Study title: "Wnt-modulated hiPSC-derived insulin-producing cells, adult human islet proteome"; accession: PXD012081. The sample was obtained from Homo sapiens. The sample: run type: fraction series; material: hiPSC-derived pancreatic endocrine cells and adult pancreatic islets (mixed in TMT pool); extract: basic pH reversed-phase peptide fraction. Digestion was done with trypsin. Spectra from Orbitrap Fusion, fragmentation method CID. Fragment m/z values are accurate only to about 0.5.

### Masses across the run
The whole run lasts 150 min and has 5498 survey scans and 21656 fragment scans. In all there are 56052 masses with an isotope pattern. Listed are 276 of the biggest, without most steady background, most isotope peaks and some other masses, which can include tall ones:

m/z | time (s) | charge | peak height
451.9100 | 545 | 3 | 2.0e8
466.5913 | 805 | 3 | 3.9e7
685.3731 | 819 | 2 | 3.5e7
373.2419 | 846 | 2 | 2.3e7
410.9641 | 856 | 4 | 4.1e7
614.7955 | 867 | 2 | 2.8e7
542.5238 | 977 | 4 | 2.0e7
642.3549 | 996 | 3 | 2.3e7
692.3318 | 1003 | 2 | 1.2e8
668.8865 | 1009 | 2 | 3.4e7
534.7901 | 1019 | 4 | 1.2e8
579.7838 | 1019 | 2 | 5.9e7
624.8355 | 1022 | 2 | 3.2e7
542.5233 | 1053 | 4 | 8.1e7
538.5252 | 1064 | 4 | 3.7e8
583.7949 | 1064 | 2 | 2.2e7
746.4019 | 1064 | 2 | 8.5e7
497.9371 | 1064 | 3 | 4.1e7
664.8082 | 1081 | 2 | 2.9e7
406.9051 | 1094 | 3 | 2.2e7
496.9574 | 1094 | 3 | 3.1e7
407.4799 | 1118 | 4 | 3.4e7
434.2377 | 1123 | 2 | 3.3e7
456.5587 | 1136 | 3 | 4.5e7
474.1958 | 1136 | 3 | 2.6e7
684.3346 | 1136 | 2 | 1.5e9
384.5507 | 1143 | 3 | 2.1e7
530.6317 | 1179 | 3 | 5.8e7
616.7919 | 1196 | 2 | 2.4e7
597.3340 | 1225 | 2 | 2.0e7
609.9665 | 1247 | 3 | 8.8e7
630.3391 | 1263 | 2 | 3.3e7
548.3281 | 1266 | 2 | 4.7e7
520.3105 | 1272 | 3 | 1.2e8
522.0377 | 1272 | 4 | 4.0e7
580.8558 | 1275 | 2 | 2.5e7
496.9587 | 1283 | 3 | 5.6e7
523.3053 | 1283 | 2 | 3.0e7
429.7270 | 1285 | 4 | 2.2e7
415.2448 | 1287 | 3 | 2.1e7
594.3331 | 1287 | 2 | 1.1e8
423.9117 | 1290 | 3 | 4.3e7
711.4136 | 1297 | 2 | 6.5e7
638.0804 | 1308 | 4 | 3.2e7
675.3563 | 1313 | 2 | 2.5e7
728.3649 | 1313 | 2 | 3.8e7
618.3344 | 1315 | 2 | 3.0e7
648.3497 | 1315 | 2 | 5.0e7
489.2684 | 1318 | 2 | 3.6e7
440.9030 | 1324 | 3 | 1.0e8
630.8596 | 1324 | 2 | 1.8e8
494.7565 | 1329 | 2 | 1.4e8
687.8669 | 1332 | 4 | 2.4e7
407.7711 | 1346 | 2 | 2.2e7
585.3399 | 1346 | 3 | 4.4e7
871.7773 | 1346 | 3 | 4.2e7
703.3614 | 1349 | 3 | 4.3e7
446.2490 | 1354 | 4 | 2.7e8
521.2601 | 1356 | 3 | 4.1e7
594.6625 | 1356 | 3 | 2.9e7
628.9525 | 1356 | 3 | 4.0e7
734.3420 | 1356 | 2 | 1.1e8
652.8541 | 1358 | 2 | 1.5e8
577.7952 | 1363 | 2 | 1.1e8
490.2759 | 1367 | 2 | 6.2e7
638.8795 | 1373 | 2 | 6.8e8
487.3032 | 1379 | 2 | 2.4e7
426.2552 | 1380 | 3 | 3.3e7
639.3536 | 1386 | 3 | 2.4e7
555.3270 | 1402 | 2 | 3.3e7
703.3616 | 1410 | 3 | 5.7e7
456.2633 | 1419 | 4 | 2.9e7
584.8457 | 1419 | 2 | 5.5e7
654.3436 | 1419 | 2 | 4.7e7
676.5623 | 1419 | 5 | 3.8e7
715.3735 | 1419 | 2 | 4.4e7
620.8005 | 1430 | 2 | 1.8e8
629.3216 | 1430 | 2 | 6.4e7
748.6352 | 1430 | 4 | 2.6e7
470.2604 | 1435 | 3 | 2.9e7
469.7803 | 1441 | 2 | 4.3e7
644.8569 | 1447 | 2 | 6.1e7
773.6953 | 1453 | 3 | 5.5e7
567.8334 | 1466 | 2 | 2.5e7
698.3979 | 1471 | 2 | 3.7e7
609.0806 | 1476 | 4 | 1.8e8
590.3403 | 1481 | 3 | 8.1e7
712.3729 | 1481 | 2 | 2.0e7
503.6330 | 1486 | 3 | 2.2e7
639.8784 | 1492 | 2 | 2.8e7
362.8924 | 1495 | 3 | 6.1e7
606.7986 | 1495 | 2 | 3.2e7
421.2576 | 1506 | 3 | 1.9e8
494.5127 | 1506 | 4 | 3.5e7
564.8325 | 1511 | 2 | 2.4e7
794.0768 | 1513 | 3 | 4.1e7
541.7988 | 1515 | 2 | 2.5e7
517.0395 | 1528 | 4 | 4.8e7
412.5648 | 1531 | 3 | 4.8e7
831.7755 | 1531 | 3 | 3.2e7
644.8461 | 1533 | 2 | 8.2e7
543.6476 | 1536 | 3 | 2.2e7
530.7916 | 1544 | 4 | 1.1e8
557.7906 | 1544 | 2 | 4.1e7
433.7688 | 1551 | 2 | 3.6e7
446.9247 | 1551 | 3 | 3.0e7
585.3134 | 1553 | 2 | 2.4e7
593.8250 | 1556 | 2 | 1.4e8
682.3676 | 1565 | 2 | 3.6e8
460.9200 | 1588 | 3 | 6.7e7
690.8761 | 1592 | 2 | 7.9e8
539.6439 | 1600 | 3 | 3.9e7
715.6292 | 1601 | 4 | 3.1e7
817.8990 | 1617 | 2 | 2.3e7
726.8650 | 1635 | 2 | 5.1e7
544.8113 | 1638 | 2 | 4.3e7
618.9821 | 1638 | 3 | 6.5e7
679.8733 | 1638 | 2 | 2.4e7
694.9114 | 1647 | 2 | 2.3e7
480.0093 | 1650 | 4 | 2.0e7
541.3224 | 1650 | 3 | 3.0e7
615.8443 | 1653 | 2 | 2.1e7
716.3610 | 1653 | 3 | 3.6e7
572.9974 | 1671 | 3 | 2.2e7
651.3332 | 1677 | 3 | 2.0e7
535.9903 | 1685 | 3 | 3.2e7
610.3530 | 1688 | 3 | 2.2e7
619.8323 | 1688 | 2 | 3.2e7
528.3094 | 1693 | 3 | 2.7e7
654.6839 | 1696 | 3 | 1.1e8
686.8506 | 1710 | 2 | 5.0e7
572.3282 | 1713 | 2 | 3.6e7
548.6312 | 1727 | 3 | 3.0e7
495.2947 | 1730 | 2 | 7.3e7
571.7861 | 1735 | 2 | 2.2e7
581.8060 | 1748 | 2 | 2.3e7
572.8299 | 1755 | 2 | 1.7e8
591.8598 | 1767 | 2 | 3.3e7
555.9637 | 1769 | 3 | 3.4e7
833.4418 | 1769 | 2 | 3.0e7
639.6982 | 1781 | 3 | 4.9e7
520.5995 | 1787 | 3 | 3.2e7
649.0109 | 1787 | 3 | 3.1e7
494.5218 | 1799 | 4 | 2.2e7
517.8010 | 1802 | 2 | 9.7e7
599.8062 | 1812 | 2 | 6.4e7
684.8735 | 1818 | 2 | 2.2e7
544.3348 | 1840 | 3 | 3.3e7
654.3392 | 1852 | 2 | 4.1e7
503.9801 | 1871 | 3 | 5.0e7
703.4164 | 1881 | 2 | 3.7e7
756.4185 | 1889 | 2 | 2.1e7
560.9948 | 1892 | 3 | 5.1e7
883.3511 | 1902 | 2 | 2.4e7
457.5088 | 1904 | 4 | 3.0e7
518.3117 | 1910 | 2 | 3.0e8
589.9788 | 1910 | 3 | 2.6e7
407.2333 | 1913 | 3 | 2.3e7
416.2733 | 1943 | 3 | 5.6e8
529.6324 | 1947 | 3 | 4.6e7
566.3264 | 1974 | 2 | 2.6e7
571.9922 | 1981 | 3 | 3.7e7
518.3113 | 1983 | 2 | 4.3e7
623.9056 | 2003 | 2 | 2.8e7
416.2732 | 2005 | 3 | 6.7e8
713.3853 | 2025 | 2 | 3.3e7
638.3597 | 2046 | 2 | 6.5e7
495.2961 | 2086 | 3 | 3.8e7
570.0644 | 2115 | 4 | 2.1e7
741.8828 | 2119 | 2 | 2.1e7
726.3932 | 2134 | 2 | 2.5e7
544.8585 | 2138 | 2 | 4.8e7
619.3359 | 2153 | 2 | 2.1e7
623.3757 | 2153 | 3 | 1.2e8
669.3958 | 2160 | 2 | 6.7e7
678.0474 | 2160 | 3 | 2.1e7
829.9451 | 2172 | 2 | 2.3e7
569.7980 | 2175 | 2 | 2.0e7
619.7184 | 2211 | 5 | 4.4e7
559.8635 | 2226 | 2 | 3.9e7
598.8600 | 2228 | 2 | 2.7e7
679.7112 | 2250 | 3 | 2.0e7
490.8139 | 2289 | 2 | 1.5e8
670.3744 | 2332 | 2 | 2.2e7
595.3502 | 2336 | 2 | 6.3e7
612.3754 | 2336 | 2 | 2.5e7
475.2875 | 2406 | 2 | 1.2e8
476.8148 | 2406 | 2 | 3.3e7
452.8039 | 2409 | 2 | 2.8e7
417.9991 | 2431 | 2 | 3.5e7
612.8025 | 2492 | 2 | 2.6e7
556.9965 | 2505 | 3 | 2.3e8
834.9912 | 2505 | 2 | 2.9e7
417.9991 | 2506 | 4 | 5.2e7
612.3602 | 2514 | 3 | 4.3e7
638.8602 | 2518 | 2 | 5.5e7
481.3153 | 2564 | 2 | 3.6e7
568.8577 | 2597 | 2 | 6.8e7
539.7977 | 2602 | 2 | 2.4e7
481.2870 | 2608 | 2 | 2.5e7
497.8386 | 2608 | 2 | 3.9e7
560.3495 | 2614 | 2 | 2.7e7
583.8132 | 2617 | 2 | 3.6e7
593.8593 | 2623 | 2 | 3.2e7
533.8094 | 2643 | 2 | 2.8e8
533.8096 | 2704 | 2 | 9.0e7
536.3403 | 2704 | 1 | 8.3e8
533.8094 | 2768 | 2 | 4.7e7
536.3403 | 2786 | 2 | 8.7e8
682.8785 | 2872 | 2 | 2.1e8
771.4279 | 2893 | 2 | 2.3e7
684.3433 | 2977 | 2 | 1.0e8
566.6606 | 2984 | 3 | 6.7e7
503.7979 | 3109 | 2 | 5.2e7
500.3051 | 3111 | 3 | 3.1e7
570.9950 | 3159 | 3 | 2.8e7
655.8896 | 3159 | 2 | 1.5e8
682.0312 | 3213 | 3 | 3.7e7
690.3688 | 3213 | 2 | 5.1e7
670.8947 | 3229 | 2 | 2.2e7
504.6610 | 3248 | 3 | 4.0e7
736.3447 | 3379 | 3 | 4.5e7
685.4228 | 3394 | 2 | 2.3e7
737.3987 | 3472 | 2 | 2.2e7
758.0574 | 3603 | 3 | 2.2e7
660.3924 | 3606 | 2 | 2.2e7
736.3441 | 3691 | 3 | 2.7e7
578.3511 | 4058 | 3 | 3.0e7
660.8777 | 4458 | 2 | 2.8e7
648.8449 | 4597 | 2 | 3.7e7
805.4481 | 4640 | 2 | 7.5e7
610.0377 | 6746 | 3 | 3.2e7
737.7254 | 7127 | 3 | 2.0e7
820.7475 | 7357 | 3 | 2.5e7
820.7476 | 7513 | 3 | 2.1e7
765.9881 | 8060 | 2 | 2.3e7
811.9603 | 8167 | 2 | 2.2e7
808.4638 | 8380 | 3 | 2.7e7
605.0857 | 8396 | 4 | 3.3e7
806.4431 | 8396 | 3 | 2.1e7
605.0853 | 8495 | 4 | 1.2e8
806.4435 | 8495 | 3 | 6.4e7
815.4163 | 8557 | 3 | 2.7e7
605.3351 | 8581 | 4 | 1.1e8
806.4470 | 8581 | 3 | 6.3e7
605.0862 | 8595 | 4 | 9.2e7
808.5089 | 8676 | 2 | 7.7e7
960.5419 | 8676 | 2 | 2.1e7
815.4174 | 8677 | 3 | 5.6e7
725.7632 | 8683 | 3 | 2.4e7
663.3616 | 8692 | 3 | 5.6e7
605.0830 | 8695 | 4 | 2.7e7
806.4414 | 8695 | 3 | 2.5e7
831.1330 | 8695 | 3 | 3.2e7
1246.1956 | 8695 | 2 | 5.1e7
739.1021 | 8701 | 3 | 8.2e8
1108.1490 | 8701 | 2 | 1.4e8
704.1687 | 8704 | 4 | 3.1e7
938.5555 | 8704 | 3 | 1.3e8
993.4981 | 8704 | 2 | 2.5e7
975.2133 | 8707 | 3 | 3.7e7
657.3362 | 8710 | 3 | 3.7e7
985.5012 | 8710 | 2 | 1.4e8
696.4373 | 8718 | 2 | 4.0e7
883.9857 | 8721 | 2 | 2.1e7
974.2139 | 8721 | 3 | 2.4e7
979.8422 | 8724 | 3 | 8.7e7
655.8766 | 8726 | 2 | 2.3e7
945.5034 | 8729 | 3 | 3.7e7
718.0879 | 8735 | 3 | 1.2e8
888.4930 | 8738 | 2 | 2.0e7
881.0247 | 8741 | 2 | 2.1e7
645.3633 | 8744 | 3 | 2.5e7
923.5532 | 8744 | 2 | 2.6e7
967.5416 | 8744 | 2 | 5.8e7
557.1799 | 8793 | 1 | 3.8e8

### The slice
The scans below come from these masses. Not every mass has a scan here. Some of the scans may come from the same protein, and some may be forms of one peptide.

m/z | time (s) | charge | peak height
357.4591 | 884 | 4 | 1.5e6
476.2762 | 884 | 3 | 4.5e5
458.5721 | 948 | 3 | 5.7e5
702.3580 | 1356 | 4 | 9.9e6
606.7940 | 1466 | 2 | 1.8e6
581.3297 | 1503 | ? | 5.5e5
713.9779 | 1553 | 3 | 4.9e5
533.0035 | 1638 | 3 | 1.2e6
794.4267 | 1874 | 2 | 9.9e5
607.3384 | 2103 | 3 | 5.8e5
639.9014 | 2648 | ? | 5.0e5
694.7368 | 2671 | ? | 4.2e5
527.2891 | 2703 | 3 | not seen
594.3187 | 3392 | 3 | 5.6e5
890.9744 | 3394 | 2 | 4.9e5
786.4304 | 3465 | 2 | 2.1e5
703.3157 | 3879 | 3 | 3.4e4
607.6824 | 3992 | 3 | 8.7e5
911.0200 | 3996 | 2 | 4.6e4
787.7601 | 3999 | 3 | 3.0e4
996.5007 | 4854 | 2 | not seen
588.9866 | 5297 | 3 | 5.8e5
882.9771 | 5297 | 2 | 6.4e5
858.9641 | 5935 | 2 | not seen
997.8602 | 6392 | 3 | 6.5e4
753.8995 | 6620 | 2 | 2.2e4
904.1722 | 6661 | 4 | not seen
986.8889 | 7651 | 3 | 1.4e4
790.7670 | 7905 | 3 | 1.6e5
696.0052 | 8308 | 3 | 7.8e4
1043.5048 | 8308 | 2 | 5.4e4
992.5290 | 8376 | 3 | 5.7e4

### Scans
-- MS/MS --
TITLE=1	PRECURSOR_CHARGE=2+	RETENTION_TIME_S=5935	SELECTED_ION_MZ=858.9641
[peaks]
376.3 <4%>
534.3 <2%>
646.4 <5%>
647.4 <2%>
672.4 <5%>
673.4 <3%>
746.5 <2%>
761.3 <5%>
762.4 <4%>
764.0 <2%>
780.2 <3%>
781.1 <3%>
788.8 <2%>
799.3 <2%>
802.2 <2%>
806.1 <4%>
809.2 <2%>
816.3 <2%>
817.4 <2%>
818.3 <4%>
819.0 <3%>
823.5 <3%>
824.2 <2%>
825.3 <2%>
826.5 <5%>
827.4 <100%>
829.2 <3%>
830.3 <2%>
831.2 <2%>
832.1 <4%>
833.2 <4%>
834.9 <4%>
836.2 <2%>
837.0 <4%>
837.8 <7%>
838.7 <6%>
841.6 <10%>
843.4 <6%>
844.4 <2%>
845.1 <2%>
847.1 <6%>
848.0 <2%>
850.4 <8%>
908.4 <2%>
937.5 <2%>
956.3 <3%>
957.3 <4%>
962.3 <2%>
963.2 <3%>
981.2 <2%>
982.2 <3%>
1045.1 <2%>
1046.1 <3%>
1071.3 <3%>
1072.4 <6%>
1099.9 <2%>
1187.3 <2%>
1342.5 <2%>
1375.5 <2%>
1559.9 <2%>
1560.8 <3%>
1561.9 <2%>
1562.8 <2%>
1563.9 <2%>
Fragment ions: 376.3 y1 +K[+229.1629], 534.3 y3 +GT, 646.4 b4, 761.3 b5 +D, 647.4 b4+i
Possible peptides:
1. [+229.1629]-TTVDDFFQGTK[+229.1629] (55%)

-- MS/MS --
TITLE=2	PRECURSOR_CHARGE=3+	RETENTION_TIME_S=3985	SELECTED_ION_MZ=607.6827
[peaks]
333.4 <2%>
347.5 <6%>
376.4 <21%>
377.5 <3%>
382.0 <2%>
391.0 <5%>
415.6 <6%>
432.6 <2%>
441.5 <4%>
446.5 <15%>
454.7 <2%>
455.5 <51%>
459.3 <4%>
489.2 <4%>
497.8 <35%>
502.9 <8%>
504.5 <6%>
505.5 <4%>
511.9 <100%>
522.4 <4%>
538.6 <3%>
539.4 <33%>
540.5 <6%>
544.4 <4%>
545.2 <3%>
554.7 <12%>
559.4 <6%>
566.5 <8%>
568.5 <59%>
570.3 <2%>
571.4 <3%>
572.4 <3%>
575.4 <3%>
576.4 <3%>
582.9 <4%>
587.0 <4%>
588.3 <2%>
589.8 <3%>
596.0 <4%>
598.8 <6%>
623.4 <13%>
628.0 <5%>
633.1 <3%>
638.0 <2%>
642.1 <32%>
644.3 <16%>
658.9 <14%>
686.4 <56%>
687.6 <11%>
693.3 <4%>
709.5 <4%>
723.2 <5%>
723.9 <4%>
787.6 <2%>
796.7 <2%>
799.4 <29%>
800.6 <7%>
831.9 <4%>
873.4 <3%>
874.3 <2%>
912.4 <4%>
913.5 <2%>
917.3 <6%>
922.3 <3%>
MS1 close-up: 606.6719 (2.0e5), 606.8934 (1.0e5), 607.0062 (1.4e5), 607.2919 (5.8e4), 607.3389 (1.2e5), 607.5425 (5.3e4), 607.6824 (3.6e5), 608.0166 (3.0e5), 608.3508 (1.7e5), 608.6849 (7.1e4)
Fragment ions: 376.4 y1 +K[+229.1629], 539.4 y2 +Y, 686.4 y3 +F, 799.4 y4 +I, 459.3 b2 +[+229.1629]-QT, 693.3 b4 +PH, 455.5 b6(2+) +SE, 511.9 b7(2+) +I, 568.5 b8(2+) +I, 642.1 b9(2+) +F, 446.5 b6-H2O(2+), 377.5 y1+i, 540.5 y2+i, 687.6 y3+i, 800.6 y4+i
Possible peptides:
1. [+229.1629]-QTPHSEIIFYK[+229.1629] (99%)

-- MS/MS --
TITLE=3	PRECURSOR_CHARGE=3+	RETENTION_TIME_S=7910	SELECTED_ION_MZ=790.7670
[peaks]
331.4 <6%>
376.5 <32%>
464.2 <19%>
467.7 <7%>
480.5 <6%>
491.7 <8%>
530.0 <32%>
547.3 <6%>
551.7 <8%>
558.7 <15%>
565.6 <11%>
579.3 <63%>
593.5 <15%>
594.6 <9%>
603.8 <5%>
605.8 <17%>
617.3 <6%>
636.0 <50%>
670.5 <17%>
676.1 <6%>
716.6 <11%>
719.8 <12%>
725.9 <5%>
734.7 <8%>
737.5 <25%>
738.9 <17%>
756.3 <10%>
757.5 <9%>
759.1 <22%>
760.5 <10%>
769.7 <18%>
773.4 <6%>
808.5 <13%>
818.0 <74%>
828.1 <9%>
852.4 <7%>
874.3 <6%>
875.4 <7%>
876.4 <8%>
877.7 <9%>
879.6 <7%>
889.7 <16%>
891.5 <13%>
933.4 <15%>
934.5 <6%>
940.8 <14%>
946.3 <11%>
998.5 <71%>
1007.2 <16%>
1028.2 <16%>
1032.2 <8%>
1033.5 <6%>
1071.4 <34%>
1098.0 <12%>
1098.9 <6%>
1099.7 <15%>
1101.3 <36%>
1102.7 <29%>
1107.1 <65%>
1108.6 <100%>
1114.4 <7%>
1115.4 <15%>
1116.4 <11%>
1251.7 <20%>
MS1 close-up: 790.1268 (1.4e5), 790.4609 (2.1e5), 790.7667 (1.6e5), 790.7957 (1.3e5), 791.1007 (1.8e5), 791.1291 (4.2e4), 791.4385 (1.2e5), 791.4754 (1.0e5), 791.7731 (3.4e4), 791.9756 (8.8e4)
Fragment ions: 376.5 y1 +K[+229.1629], 737.5 y4 +FVD, 605.8 y6(2+) +K[+229.1629]D, 734.7 y8(2+) +EE, 889.7 y10(2+) +YF, 946.3 y11(2+) +L, 480.5 b2 +[+229.1629]-SY, 593.5 b3 +L, 756.3 b4 +Y, 940.8 b11(2+), 998.5 b12(2+) +D, 565.6 a3
Possible peptides:
1. [+229.1629]-SYLYFEEK[+229.1629]DFVDK[+229.1629] (99%)

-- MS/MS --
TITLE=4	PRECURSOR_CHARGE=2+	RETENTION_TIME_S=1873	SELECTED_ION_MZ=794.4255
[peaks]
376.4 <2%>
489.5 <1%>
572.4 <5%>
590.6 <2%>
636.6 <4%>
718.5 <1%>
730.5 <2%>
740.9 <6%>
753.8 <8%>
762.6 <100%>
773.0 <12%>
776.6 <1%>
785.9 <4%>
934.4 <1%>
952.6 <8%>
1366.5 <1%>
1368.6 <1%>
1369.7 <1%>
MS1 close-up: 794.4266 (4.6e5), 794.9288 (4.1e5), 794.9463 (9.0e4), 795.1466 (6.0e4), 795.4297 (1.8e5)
Fragment ions: 376.4 y1 +K[+229.1629], 489.5 y2 +L, 590.6 y3 +T, 952.6 y6 +YAQ, 572.4 y3-H2O
Possible peptides:
1. [+229.1629]-SM[+15.9949]GDYAQTLK[+229.1629] (90%)

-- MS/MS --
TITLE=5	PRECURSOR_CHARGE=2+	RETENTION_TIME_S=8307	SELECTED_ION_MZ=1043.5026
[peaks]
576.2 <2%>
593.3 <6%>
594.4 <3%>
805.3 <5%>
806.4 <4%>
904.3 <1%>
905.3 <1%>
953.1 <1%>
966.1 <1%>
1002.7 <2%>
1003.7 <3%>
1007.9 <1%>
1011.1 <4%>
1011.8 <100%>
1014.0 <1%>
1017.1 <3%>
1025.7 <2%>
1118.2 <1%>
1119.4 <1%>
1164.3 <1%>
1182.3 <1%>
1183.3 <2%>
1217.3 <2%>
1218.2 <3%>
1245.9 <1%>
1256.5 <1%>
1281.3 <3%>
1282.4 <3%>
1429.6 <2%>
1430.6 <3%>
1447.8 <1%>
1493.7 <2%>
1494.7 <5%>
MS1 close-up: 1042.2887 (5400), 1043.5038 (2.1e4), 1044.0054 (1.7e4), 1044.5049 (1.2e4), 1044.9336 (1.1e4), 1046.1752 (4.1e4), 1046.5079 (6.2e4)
Fragment ions: 593.3 y5, 805.3 y7 +PD, 1003.7 y9 +VV, 1281.3 b9
Possible peptides:
1. [+229.1629]-C[+57.0215]GESM[+15.9949]LC[+57.0215]VVPDISAFR (90%)

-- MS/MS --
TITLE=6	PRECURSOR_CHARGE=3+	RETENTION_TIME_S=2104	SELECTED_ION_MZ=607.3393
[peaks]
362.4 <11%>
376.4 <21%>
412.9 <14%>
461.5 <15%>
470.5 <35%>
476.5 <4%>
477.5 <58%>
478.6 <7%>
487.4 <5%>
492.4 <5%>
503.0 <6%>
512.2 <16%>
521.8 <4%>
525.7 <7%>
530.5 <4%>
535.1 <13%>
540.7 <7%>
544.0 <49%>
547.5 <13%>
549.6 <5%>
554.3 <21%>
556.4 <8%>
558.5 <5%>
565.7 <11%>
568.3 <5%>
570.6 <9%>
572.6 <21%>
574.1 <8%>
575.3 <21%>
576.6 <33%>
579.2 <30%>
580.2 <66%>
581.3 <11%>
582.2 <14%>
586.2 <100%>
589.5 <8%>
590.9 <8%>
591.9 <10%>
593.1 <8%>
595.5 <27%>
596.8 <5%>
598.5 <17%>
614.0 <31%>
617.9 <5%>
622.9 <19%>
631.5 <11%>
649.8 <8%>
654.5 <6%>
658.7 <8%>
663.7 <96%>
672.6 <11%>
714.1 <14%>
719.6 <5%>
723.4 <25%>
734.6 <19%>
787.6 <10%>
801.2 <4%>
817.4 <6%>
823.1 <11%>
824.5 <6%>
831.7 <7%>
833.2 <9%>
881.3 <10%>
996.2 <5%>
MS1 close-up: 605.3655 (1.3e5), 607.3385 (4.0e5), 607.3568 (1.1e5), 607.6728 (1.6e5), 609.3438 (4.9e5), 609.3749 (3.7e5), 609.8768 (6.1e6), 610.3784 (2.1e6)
Fragment ions: 376.4 y1 +K[+229.1629], 477.5 y2 +T, 576.6 y3 +V, 663.7 y4 +S, 734.6 y5 +A, 549.6 y8(2+) +TDM[+15.9949], 617.9 y9(2+) +H, 512.2 y12(3+) +LSV, 487.4 b3 +[+229.1629]-GLS, 586.2 b4 +V, 362.4 b5(2+) +H, 824.5 b6 +T, 412.9 b6(2+), 470.5 b7(2+) +D, 544.0 b8(2+) +M[+15.9949], 579.2 b9(2+) +A, 622.9 b10(2+) +S, 672.6 b11(2+) +V, 461.5 b7-H2O(2+), 535.1 b8-H2O(2+), 570.6 b9-H2O(2+), 614.0 b10-H2O(2+), 714.1 b12-H2O(2+), 478.6 y2+i
Possible peptides:
1. [+229.1629]-GLSVHTDM[+15.9949]ASVTK[+229.1629] (99%)

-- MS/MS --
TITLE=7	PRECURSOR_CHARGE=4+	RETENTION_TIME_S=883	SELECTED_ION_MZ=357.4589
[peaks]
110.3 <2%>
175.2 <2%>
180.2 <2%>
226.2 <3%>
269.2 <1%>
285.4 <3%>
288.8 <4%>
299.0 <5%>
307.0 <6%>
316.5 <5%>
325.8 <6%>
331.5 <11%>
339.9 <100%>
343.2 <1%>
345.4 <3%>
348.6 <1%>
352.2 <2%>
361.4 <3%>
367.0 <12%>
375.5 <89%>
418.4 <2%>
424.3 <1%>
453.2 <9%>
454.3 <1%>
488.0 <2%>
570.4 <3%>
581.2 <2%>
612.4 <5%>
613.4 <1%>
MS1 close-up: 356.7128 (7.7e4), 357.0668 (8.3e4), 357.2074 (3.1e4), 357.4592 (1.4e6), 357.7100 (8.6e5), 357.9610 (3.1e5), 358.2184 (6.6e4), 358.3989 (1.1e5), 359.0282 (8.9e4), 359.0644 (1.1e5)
Fragment ions: 453.2 y3 +YDR, 581.2 y4 +Q, 339.9 y5(2+) +P, 343.2 b1 +[+229.1629]-I, 612.4 b3 +IR, 375.5 b4(2+) +H, 331.5 y5-NH3(2+), 454.3 y3+i, 613.4 b3+i
Possible peptides:
1. [+229.1629]-IIRHPQYDR (98%)

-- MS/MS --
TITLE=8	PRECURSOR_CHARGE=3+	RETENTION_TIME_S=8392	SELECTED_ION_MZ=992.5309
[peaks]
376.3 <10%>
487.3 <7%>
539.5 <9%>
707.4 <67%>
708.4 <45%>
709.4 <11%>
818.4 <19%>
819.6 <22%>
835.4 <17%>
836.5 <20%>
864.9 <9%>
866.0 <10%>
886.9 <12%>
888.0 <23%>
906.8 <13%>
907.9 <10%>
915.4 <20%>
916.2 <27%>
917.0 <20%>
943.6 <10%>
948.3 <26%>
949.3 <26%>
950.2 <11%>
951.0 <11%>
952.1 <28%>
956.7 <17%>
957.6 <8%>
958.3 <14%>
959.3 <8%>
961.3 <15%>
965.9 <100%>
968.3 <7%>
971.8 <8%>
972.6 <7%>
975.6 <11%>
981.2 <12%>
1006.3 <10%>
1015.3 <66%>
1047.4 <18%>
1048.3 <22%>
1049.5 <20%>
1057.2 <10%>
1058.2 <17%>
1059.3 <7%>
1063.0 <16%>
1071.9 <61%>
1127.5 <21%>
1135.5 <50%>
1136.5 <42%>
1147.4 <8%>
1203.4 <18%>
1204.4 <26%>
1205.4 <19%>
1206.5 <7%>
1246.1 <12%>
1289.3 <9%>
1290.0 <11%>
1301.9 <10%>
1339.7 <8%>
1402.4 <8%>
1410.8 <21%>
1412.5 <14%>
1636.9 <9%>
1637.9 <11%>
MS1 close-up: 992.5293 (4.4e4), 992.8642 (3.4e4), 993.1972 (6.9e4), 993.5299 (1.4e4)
Fragment ions: 376.3 y1 +K[+229.1629], 707.4 y4 +PAY, 835.4 y5 +Q, 948.3 y6 +I, 1047.4 y7 +V, 1203.4 y9 +GV, 487.3 b3 +[+229.1629]-AVS, 958.3 b7, 1057.2 b8 +V, 818.4 b13(2+), 886.9 b14(2+) +H, 915.4 b15(2+) +G, 1135.5 b19(2+), 959.3 b7+i
Possible peptides:
1. [+229.1629]-AVSPENMVTFSENHGVVIQPAYK[+229.1629] (99%)

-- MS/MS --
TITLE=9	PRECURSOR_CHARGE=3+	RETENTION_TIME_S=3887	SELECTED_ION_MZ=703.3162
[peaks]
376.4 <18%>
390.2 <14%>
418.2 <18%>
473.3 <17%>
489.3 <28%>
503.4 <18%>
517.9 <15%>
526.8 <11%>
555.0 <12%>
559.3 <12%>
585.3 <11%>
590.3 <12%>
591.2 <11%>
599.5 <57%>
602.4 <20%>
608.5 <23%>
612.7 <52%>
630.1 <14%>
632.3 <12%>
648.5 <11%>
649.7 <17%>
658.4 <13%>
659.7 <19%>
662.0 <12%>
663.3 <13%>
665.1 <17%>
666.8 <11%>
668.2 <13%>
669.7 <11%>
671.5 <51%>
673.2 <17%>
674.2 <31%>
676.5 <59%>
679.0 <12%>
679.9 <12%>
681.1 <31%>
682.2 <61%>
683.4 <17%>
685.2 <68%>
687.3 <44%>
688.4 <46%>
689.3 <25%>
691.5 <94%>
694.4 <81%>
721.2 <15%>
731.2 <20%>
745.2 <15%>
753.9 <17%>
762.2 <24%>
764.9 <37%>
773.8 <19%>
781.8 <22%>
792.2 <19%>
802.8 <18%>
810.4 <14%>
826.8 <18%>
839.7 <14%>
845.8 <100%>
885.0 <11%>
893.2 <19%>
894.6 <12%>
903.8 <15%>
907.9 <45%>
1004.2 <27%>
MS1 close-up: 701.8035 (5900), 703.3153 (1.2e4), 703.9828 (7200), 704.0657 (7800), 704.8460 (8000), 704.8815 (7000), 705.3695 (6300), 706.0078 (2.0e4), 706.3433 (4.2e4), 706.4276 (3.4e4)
Fragment ions: 418.2 y3 +ENR, 489.3 y4 +A, 602.4 y5 +I, 762.2 y6 +C[+57.0215], 893.2 y7 +M, 526.8 b8(2+), 674.2 b10(2+) +YM, 753.9 b11(2+) +C[+57.0215], 810.4 b12(2+) +I, 845.8 b13(2+) +A
Possible peptides:
1. [+229.1629]-TMSTDEGTYMC[+57.0215]IAENR (90%)

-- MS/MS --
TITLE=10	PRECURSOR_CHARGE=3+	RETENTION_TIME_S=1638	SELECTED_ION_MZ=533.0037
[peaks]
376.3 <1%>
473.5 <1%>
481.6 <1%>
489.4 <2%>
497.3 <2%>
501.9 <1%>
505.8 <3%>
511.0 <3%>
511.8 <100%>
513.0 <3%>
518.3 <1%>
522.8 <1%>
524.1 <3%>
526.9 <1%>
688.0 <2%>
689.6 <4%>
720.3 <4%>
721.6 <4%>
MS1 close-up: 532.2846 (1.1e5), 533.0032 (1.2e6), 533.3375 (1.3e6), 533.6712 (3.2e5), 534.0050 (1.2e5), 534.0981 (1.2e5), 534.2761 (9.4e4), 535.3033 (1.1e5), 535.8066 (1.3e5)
Fragment ions: 689.6 y4
Possible peptides:
1. [+229.1629]-K[+229.1629]SM[+15.9949]STVLK[+229.1629] (65%)
2. [+229.1629]-K[+229.1629]SM[+15.9949]STVIK[+229.1629] (25%)
The I/L forms fit the peaks equally well.

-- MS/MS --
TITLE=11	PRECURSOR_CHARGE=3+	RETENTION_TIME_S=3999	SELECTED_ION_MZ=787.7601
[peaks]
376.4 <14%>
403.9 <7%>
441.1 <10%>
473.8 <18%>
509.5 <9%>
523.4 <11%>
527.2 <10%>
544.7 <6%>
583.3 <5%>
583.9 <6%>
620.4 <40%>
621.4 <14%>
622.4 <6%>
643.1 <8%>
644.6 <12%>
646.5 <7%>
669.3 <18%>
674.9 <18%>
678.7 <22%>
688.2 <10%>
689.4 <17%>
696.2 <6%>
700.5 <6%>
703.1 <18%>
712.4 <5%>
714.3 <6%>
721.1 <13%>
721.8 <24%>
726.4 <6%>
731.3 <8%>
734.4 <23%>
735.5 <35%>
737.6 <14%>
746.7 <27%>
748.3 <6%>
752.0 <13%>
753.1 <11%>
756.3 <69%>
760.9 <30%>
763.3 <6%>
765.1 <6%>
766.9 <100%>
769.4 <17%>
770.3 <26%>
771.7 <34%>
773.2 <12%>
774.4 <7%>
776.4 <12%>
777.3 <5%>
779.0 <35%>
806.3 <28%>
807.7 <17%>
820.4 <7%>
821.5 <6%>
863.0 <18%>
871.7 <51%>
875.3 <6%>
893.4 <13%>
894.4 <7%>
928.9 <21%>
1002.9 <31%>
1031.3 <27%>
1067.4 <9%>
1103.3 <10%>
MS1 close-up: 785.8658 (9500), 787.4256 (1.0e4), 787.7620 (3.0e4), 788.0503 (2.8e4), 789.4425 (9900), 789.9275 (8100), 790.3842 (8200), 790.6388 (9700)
Fragment ions: 376.4 y1 +K[+229.1629], 806.3 y5, 403.9 y5(2+), 893.4 y6 +S, 441.1 b5(2+), 643.1 b8(2+) +M[+15.9949]EQ, 678.7 b9(2+) +A, 769.4 b11-H2O(2+), 523.4 y2 or b2, 894.4 y6+i
Possible peptides:
1. [+229.1629]-HRLEDM[+15.9949]EQALSPSVFK[+229.1629] (99%)

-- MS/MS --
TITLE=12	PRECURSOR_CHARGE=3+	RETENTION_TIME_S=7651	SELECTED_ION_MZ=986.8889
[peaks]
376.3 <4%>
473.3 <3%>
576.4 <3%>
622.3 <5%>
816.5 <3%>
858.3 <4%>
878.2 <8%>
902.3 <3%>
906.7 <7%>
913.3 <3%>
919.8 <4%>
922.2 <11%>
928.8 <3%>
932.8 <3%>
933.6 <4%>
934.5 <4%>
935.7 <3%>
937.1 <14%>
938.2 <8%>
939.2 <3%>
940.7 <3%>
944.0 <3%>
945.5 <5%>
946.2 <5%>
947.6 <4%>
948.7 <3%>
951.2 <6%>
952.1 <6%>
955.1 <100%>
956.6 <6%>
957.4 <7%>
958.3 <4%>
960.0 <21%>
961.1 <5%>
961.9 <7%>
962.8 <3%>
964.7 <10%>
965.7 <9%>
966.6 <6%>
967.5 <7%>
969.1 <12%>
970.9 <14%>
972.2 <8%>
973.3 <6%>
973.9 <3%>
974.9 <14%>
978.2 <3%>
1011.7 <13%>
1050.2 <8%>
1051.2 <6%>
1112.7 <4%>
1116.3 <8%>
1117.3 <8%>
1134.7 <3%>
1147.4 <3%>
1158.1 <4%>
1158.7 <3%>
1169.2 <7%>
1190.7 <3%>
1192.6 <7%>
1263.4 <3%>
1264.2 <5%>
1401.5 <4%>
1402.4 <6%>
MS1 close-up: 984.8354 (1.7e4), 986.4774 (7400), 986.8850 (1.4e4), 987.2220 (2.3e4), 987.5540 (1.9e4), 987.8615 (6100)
Fragment ions: 1116.3 y8, 878.2 y12(2+), 955.1 y14(2+) +PG, 1011.7 y15(2+) +L, 937.1 b6, 1050.2 b7 +L, 1147.4 b8 +P, 922.2 b13(2+), 970.9 b14(2+) +P, 938.2 b6+i, 1051.2 b7+i
Possible peptides:
1. [+229.1629]-NYDLSDLPGPPSK[+229.1629]PQVTDVTK[+229.1629] (99%)

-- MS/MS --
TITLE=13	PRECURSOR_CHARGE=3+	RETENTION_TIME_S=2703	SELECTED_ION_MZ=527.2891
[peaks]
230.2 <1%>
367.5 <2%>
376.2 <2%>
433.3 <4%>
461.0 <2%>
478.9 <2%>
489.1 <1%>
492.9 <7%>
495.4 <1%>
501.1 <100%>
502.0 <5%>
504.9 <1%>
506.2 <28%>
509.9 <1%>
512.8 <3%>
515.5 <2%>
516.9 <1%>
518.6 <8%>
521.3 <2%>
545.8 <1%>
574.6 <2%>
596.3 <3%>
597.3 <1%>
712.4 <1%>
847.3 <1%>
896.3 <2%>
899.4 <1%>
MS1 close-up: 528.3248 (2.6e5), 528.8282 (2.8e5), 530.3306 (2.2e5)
Fragment ions: 376.2 y1 +K[+229.1629], 433.3 y2 +G, 596.3 y3 +Y, 492.9 b6(2+), 597.3 y3+i
Possible peptides:
1. [+229.1629]-M[+15.9949]DLIEHYGK[+229.1629] (90%)

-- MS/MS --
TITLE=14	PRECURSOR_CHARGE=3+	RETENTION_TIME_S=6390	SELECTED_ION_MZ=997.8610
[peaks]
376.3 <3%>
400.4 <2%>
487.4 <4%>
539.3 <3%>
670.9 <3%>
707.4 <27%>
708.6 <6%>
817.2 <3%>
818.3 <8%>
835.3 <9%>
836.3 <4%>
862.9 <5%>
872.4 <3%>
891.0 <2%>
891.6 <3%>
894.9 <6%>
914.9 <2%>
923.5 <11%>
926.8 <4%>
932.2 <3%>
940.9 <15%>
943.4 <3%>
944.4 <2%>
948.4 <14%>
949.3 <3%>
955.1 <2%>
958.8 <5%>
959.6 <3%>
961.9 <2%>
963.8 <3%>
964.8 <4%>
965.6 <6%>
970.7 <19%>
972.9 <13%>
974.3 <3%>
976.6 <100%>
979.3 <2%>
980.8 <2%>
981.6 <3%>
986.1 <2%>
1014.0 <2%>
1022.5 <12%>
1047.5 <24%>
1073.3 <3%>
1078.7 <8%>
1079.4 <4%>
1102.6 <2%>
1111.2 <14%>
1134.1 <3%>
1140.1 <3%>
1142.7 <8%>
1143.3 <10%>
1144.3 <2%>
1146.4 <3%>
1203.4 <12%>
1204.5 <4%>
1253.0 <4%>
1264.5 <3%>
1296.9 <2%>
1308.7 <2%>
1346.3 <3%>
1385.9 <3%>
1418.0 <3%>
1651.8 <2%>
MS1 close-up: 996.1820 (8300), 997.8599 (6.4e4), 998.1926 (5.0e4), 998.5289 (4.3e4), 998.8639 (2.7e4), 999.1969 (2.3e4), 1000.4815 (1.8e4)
Against scan 8, this peptide measures about 15.99 Da heavier. Recurring here: that scan's y1, y4, y5, y6, y7 and y9. Moved by the same mass, divided by the ion's charge: that scan's b7 to 974.3, b8 to 1073.3, b14(2+) to 894.9, b15(2+) to 923.5, b19(2+) to 1143.3.
Fragment ions: 376.3 y1 +K[+229.1629], 539.3 y2 +Y, 707.4 y4 +PA, 835.3 y5 +Q, 948.4 y6 +I, 1047.5 y7 +V, 1203.4 y9 +GV, 670.9 y10(2+) +H, 1140.1 y18(2+), 1253.0 y20(2+) +PE, 1346.3 y22(2+) +VS, 974.3 b7, 1073.3 b8 +V, 1651.8 b13, 894.9 b14(2+) +H, 923.5 b15(2+) +G, 972.9 b16(2+) +V, 1022.5 b17(2+) +V, 1143.3 b19(2+) +IQ, 1308.7 b22(2+) +PAY, 818.3 y5-NH3, 836.3 y5+i, 949.3 y6+i
Possible peptides:
1. [+229.1629]-AVSPENM[+15.9949]VTFSENHGVVIQPAYK[+229.1629] (99%)

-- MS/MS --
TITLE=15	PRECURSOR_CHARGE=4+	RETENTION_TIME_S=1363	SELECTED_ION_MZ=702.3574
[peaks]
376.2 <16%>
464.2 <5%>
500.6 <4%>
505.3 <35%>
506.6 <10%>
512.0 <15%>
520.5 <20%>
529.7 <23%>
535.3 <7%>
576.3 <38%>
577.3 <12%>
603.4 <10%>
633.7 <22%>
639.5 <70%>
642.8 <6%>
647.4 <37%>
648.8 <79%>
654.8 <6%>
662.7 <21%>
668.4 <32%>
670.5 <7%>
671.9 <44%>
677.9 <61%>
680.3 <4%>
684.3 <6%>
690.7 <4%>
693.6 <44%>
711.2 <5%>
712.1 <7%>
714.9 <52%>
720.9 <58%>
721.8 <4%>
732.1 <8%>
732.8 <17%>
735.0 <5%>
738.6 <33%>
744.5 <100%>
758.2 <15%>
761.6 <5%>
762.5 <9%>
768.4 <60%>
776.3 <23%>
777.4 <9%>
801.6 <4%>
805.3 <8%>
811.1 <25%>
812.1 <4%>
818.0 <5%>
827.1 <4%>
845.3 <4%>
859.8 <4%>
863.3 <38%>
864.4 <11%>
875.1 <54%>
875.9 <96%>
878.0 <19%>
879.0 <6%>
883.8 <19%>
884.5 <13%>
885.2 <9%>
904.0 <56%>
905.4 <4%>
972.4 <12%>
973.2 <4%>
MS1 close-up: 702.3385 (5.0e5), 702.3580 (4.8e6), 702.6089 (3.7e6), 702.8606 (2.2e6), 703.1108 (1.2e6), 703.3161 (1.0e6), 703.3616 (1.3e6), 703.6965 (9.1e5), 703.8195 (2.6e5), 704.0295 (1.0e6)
Fragment ions: 376.2 y1 +K[+229.1629], 505.3 y2 +E, 576.3 y3 +A, 647.4 y4 +A, 776.3 y5 +E, 863.3 y6 +S, 801.6 y14(2+), 464.2 b2 +[+229.1629]-YA, 535.3 b3 +A, 603.4 b7(2+), 818.0 b12(2+), 875.9 b13(2+) +D, 904.0 b14(2+) +G, 972.4 b15(2+) +H, 648.8 b15(3+), 677.9 b16(3+) +S, 720.9 b17(3+) +E, 744.5 b18(3+) +A, 577.3 y3+i, 777.4 y5+i, 864.4 y6+i
Possible peptides:
1. [+229.1629]-YAAPSK[+229.1629]EEEGGGDGHSEAAEK[+229.1629] (99%)

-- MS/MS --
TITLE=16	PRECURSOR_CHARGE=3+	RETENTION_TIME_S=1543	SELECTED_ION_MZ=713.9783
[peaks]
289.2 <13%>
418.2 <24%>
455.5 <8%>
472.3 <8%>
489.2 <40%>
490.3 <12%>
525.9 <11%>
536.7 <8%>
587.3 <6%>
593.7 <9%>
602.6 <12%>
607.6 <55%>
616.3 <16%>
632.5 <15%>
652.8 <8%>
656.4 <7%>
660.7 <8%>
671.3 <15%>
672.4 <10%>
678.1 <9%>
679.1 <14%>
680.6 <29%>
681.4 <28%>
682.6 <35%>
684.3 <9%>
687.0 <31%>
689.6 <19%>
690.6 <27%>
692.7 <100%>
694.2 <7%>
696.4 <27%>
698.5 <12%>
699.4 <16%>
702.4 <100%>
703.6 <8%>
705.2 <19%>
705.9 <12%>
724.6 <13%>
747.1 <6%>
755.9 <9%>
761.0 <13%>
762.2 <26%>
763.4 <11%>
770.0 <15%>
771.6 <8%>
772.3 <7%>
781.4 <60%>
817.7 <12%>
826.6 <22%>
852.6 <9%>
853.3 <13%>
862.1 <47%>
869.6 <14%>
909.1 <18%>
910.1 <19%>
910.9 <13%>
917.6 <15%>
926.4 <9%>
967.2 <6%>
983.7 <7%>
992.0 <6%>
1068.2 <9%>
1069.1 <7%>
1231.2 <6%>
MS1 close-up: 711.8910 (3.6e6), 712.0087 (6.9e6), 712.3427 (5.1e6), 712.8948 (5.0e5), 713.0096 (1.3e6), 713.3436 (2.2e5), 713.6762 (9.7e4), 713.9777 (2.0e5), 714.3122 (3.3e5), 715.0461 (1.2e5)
Compared with scan 9, the neutral mass is about 31.99 Da heavier. Recurring here: that scan's y3, y4 and y6. Shifted by that mass, divided by the ion's charge: scan 9's b11(2+) to 770.0, b12(2+) to 826.6, b13(2+) to 862.1.
Fragment ions: 289.2 y2 +NR, 418.2 y3 +E, 489.2 y4 +A, 762.2 y6 +C[+57.0215]I, 909.1 y7 +M[+15.9949], 536.7 y8(2+) +Y, 587.3 y9(2+) +T, 781.4 b5, 967.2 b7 +EG, 689.6 b10(2+) +TYM[+15.9949], 770.0 b11(2+) +C[+57.0215], 826.6 b12(2+) +I, 862.1 b13(2+) +A, 926.4 b14(2+) +E, 983.7 b15(2+) +N, 472.3 y4-NH3, 525.9 b8-H2O(2+), 761.0 b11-H2O(2+), 680.6 y11(2+) or b10-H2O(2+), 490.3 y4+i, 763.4 y6+i
Possible peptides:
1. [+229.1629]-TM[+15.9949]STDEGTYM[+15.9949]C[+57.0215]IAENR (99%)

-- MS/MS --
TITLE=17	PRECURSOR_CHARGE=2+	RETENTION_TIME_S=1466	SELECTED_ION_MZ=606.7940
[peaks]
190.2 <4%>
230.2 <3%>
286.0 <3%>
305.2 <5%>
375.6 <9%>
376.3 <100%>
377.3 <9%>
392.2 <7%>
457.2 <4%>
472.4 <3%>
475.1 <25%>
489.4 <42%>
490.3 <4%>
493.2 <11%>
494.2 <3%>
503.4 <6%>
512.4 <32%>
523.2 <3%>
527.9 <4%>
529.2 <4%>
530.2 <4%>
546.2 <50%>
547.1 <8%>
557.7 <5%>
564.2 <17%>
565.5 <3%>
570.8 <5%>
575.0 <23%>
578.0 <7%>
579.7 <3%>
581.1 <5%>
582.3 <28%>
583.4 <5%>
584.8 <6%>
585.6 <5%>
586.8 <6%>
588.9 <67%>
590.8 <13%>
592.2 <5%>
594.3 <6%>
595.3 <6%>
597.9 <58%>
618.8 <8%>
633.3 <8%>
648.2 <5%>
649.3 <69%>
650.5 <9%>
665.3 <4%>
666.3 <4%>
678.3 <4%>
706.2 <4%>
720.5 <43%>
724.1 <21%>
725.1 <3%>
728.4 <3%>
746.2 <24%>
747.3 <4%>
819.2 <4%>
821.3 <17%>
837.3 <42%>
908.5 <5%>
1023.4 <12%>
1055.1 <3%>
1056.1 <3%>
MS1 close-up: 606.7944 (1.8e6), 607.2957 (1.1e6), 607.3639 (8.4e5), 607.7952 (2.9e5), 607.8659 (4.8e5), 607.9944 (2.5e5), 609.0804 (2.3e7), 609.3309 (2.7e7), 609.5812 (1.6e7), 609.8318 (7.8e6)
Fragment ions: 376.3 y1 +K[+229.1629], 489.4 y2 +L, 649.3 y3 +C[+57.0215], 720.5 y4 +A, 821.3 y5 +T, 908.5 y6 +S, 1023.4 y7 +D, 512.4 y7(2+), 190.2 b1 +[+42.0106]-M[+15.9949], 305.2 b2 +D, 392.2 b3 +S, 493.2 b4 +T, 564.2 b5 +A, 724.1 b6 +C[+57.0215], 837.3 b7 +L, 472.4 y2-NH3, 475.1 b4-H2O, 546.2 b5-H2O, 706.2 b6-H2O, 819.2 b7-H2O, 597.9 p-H2O(2+), 377.3 y1+i, 490.3 y2+i, 494.2 b4+i, 547.1 b5-H2O+i, 650.5 y3+i, 725.1 b6+i
Possible peptides:
1. [+42.0106]-M[+15.9949]DSTAC[+57.0215]LK[+229.1629] (99%)

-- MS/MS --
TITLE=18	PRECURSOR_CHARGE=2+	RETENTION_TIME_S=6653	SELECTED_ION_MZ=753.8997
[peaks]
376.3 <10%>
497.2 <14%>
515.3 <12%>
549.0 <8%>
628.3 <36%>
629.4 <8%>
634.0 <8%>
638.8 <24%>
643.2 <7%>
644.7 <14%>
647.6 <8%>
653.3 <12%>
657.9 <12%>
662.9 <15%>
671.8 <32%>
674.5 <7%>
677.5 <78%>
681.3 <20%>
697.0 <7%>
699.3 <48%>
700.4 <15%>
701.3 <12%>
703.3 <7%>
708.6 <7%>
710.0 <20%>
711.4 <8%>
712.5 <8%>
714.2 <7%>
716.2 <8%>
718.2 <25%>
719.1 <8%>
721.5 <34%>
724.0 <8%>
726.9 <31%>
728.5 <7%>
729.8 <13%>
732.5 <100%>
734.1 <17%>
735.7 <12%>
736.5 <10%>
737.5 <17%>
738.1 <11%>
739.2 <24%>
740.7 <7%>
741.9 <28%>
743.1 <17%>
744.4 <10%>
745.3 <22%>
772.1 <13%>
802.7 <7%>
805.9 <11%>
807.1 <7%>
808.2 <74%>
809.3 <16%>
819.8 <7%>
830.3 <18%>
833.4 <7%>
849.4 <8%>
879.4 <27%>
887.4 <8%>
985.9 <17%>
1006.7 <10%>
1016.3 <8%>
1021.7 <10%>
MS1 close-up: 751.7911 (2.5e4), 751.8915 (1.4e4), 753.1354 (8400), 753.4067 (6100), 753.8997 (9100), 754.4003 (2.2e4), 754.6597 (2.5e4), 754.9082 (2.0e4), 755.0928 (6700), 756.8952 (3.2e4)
Fragment ions: nothing assigned
Possible peptides: no confident match

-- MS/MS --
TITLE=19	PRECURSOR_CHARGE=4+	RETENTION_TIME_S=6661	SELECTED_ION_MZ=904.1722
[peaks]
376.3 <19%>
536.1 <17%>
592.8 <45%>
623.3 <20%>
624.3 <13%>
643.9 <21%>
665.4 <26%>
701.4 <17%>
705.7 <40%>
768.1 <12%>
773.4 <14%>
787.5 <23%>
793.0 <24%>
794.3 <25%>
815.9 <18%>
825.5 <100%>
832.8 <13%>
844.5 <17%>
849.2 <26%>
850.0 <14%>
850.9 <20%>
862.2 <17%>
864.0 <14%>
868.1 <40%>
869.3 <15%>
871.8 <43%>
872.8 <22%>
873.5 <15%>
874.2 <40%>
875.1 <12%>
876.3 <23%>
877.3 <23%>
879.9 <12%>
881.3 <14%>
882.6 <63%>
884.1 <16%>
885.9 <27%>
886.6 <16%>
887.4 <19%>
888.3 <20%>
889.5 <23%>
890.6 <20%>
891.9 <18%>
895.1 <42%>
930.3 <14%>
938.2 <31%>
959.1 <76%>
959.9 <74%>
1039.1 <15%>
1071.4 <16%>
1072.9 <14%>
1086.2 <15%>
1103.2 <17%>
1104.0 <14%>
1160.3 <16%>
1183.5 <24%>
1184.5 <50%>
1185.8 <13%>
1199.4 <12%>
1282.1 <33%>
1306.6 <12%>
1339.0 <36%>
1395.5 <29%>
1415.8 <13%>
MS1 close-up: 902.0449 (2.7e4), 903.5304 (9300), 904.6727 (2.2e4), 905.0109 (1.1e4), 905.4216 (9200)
Fragment ions: 376.3 y1 +K[+229.1629], 665.4 y3 +C[+57.0215]E, 825.5 y4 +C[+57.0215], 938.2 y5 +L, 849.2 y12(2+), 643.9 b7(2+), 701.4 b8(2+) +D, 794.3 b9(2+) +W, 1282.1 b18(2+), 1339.0 b19(2+) +L, 1395.5 b20(2+) +L
Possible peptides:
1. [+229.1629]-K[+229.1629]EDDPNEDWC[+57.0215]AVC[+57.0215]QNGGELLC[+57.0215]C[+57.0215]EK[+229.1629] (99%)

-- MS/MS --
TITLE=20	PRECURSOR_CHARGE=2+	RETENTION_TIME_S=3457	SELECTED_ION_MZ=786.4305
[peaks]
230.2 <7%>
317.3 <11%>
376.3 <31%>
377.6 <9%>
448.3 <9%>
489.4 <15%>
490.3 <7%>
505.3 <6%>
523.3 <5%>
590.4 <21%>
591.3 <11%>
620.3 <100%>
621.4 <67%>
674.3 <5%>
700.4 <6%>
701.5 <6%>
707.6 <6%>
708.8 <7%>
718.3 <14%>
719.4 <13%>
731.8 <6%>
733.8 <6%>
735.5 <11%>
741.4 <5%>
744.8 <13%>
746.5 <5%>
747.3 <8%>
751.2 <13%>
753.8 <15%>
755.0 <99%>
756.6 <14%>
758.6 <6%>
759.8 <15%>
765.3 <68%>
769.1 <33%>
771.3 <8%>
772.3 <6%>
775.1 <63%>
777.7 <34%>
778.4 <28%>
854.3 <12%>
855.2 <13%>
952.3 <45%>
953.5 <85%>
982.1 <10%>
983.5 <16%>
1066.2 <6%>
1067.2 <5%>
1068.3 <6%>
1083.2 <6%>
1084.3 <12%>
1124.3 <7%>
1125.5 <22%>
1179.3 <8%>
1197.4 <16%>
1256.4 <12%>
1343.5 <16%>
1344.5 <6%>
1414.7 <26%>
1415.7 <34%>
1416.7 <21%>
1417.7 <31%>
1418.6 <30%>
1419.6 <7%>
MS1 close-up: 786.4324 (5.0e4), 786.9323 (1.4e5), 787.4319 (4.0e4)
Relative to scan 4, this peptide measures about 15.99 Da lighter. Shared peaks include that scan's y1, y2 and y3.
Fragment ions: 376.3 y1 +K[+229.1629], 489.4 y2 +L, 590.4 y3 +T, 718.3 y4 +Q, 317.3 b1 +[+229.1629]-S, 448.3 b2 +M, 505.3 b3 +G, 620.3 b4 +D, 854.3 b6 +YA, 700.4 y4-H2O, 765.3 b5-H2O, 777.7 p-H2O(2+), 591.3 y3+i
Possible peptides:
1. [+229.1629]-SMGDYAQTLK[+229.1629] (99%)

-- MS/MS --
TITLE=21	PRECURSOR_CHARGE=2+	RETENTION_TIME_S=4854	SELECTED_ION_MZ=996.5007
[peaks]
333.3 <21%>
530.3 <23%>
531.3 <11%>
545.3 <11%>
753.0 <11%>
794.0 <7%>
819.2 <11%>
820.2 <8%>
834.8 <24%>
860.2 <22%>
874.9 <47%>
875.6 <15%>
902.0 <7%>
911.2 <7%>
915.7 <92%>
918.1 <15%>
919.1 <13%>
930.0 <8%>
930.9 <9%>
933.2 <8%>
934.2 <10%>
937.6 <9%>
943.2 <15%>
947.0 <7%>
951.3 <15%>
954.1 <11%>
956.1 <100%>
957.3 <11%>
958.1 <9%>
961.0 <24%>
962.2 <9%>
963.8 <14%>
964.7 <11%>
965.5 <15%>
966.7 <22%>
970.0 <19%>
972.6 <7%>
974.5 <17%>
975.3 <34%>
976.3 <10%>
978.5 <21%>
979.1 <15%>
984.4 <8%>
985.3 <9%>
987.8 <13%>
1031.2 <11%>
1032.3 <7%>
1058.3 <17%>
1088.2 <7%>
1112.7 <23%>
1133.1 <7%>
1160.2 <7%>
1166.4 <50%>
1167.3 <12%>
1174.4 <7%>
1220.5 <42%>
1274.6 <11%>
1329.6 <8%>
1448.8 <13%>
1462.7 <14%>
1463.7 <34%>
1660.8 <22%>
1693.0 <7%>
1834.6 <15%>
Fragment ions: 860.2 y8, 961.0 y9 +T, 1462.7 y13, 530.3 b3 +[+229.1629]-AND, 819.2 b5 +C[+57.0215]E, 918.1 b6 +V, 1031.2 b7 +L, 943.2 y9-H2O, 1329.6 b10-NH3, 531.3 b3+i, 962.2 y9+i, 1032.3 b7+i
Possible peptides:
1. [+229.1629]-ANDC[+57.0215]EVLTTLTPDTGR (60%)

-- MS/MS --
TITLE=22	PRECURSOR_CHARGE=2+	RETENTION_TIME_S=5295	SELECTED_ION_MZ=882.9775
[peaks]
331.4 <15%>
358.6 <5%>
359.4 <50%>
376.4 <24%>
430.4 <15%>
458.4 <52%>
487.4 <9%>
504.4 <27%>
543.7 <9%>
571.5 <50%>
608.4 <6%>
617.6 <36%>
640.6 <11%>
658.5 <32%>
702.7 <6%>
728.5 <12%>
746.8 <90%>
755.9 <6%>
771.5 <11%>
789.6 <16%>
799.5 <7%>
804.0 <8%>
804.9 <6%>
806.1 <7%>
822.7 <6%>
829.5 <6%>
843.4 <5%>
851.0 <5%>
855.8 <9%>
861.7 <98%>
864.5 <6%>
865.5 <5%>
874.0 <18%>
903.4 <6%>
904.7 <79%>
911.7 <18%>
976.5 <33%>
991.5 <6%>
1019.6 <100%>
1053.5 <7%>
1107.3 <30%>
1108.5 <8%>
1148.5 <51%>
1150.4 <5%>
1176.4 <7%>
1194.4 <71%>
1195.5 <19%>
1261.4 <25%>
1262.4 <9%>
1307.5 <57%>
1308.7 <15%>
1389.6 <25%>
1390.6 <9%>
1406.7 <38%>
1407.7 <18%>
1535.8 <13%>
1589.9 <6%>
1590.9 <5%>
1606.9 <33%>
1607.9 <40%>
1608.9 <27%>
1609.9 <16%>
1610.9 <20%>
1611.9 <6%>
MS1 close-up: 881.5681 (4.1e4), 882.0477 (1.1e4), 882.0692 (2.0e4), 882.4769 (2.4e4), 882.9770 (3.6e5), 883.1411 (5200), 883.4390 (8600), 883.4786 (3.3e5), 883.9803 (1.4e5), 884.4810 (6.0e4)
Fragment ions: 376.4 y1 +K[+229.1629], 504.4 y2 +Q, 617.6 y3 +I, 746.8 y4 +E, 861.7 y5 +D, 976.5 y6 +D, 1194.4 y8 +SM, 1307.5 y9 +L, 1406.7 y10 +V, 359.4 b1 +[+229.1629]-E, 458.4 b2 +V, 571.5 b3 +L, 658.5 b4 +S, 789.6 b5 +M, 904.7 b6 +D, 1019.6 b7 +D, 1148.5 b8 +E, 1389.6 b10 +IQ, 487.4 y2-NH3, 728.5 y4-H2O, 640.6 b4-H2O, 771.5 b5-H2O, 331.4 a1, 430.4 a2, 991.5 a7, 874.0 p-H2O(2+), 1195.5 y8+i, 1308.7 y9+i, 1390.6 b10+i, 1407.7 y10+i
Possible peptides:
1. [+229.1629]-EVLSMDDEIQK[+229.1629] (99%)

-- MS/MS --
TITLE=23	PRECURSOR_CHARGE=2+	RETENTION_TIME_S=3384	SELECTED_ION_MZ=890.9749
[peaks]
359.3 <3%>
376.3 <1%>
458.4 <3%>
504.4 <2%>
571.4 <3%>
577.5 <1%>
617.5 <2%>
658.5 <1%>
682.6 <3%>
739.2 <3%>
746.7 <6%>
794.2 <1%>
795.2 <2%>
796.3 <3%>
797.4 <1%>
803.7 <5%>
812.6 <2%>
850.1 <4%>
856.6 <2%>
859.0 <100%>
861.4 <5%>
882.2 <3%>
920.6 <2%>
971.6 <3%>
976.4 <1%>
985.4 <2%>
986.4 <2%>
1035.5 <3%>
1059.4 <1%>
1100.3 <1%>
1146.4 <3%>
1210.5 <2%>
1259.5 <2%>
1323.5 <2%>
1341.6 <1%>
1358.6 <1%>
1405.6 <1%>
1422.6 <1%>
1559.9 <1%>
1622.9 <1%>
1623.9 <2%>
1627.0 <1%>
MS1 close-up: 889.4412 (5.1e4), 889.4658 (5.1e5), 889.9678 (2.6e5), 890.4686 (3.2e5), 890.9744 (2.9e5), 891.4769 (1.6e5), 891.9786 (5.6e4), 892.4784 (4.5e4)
Compared with scan 22, this peptide measures about 15.99 Da heavier. Shared peaks include scan 22's b2, b3, y1, y2, y3 and y4. Moved by the same mass: that scan's b6 to 920.6, b7 to 1035.5.
Fragment ions: 376.3 y1 +K[+229.1629], 504.4 y2 +Q, 617.5 y3 +I, 746.7 y4 +E, 458.4 b2 +[+229.1629]-EV, 571.4 b3 +L, 920.6 b6 +SM[+15.9949]D, 1035.5 b7 +D, 882.2 p-H2O(2+)
Possible peptides:
1. [+229.1629]-EVLSM[+15.9949]DDEIQK[+229.1629] (99%)

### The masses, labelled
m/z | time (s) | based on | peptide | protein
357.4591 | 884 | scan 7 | [+229.1629]-IIRHPQYDR | PRSS1
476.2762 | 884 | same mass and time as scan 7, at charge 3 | [+229.1629]-IIRHPQYDR | PRSS1
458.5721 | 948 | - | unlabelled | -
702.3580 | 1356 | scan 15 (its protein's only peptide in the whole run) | [+229.1629]-YAAPSK[+229.1629]EEEGGGDGHSEAAEK[+229.1629] | TTI2 (rests on one peptide)
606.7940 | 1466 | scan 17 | [+42.0106]-M[+15.9949]DSTAC[+57.0215]LK[+229.1629] | CIP2A
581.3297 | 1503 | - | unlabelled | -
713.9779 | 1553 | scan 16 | [+229.1629]-TM[+15.9949]STDEGTYM[+15.9949]C[+57.0215]IAENR | ROBO2
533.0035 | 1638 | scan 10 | [+229.1629]-K[+229.1629]SM[+15.9949]STVLK[+229.1629] (I or L uncertain) | ATP2B1 (or a close relative)
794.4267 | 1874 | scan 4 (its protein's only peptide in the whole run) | [+229.1629]-SM[+15.9949]GDYAQTLK[+229.1629] | TMEM209 (rests on one peptide)
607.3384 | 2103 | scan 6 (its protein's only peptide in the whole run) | [+229.1629]-GLSVHTDM[+15.9949]ASVTK[+229.1629] | DVL2 (rests on one peptide)
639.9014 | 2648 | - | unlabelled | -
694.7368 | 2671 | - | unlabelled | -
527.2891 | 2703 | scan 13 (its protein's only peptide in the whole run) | [+229.1629]-M[+15.9949]DLIEHYGK[+229.1629] | GPN2 (rests on one peptide)
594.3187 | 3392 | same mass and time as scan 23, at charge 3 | [+229.1629]-EVLSM[+15.9949]DDEIQK[+229.1629] | GFPT1
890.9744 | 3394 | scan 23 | [+229.1629]-EVLSM[+15.9949]DDEIQK[+229.1629] | GFPT1
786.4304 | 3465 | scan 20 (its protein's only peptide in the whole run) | [+229.1629]-SMGDYAQTLK[+229.1629] | TMEM209 (rests on one peptide)
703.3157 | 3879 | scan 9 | [+229.1629]-TMSTDEGTYMC[+57.0215]IAENR | ROBO2
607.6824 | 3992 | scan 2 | [+229.1629]-QTPHSEIIFYK[+229.1629] | ASH2L
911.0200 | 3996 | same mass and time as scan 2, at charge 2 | [+229.1629]-QTPHSEIIFYK[+229.1629] | ASH2L
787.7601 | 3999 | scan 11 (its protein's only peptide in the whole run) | [+229.1629]-HRLEDM[+15.9949]EQALSPSVFK[+229.1629] | SERPING1 (rests on one peptide)
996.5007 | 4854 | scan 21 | [+229.1629]-ANDC[+57.0215]EVLTTLTPDTGR (uncertain) | PSMD4, if the peptide is right
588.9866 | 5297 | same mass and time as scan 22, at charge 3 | [+229.1629]-EVLSMDDEIQK[+229.1629] | GFPT1
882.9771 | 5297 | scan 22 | [+229.1629]-EVLSMDDEIQK[+229.1629] | GFPT1
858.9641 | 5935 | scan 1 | [+229.1629]-TTVDDFFQGTK[+229.1629] (uncertain) | DPYSL3, if the peptide is right
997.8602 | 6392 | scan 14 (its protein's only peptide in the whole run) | [+229.1629]-AVSPENM[+15.9949]VTFSENHGVVIQPAYK[+229.1629] | CD200 (rests on one peptide)
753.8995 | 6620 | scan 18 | unlabelled | -
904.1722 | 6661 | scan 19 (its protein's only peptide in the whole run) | [+229.1629]-K[+229.1629]EDDPNEDWC[+57.0215]AVC[+57.0215]QNGGELLC[+57.0215]C[+57.0215]EK[+229.1629] | TRIM24 (rests on one peptide)
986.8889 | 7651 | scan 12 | [+229.1629]-NYDLSDLPGPPSK[+229.1629]PQVTDVTK[+229.1629] | ROBO2
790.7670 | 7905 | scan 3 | [+229.1629]-SYLYFEEK[+229.1629]DFVDK[+229.1629] | ASH2L
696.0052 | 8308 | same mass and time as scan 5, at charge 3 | [+229.1629]-C[+57.0215]GESM[+15.9949]LC[+57.0215]VVPDISAFR | RBPJ
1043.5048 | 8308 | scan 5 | [+229.1629]-C[+57.0215]GESM[+15.9949]LC[+57.0215]VVPDISAFR | RBPJ
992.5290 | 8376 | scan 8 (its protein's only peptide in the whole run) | [+229.1629]-AVSPENMVTFSENHGVVIQPAYK[+229.1629] | CD200 (rests on one peptide)

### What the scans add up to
- Scans 2 and 3: 2 peptides of Set1/Ash2 histone methyltransferase complex subunit ASH2 (ASH2L, Q9UBL3). These scans cover residues 516-528 and 535-545 of its 628 residues.
- Scans 9, 12 and 16: 2 peptides of Roundabout homolog 2 (ROBO2, Q9HCK4). These scans cover residues 283-298 and 515-535 of its 1378 residues.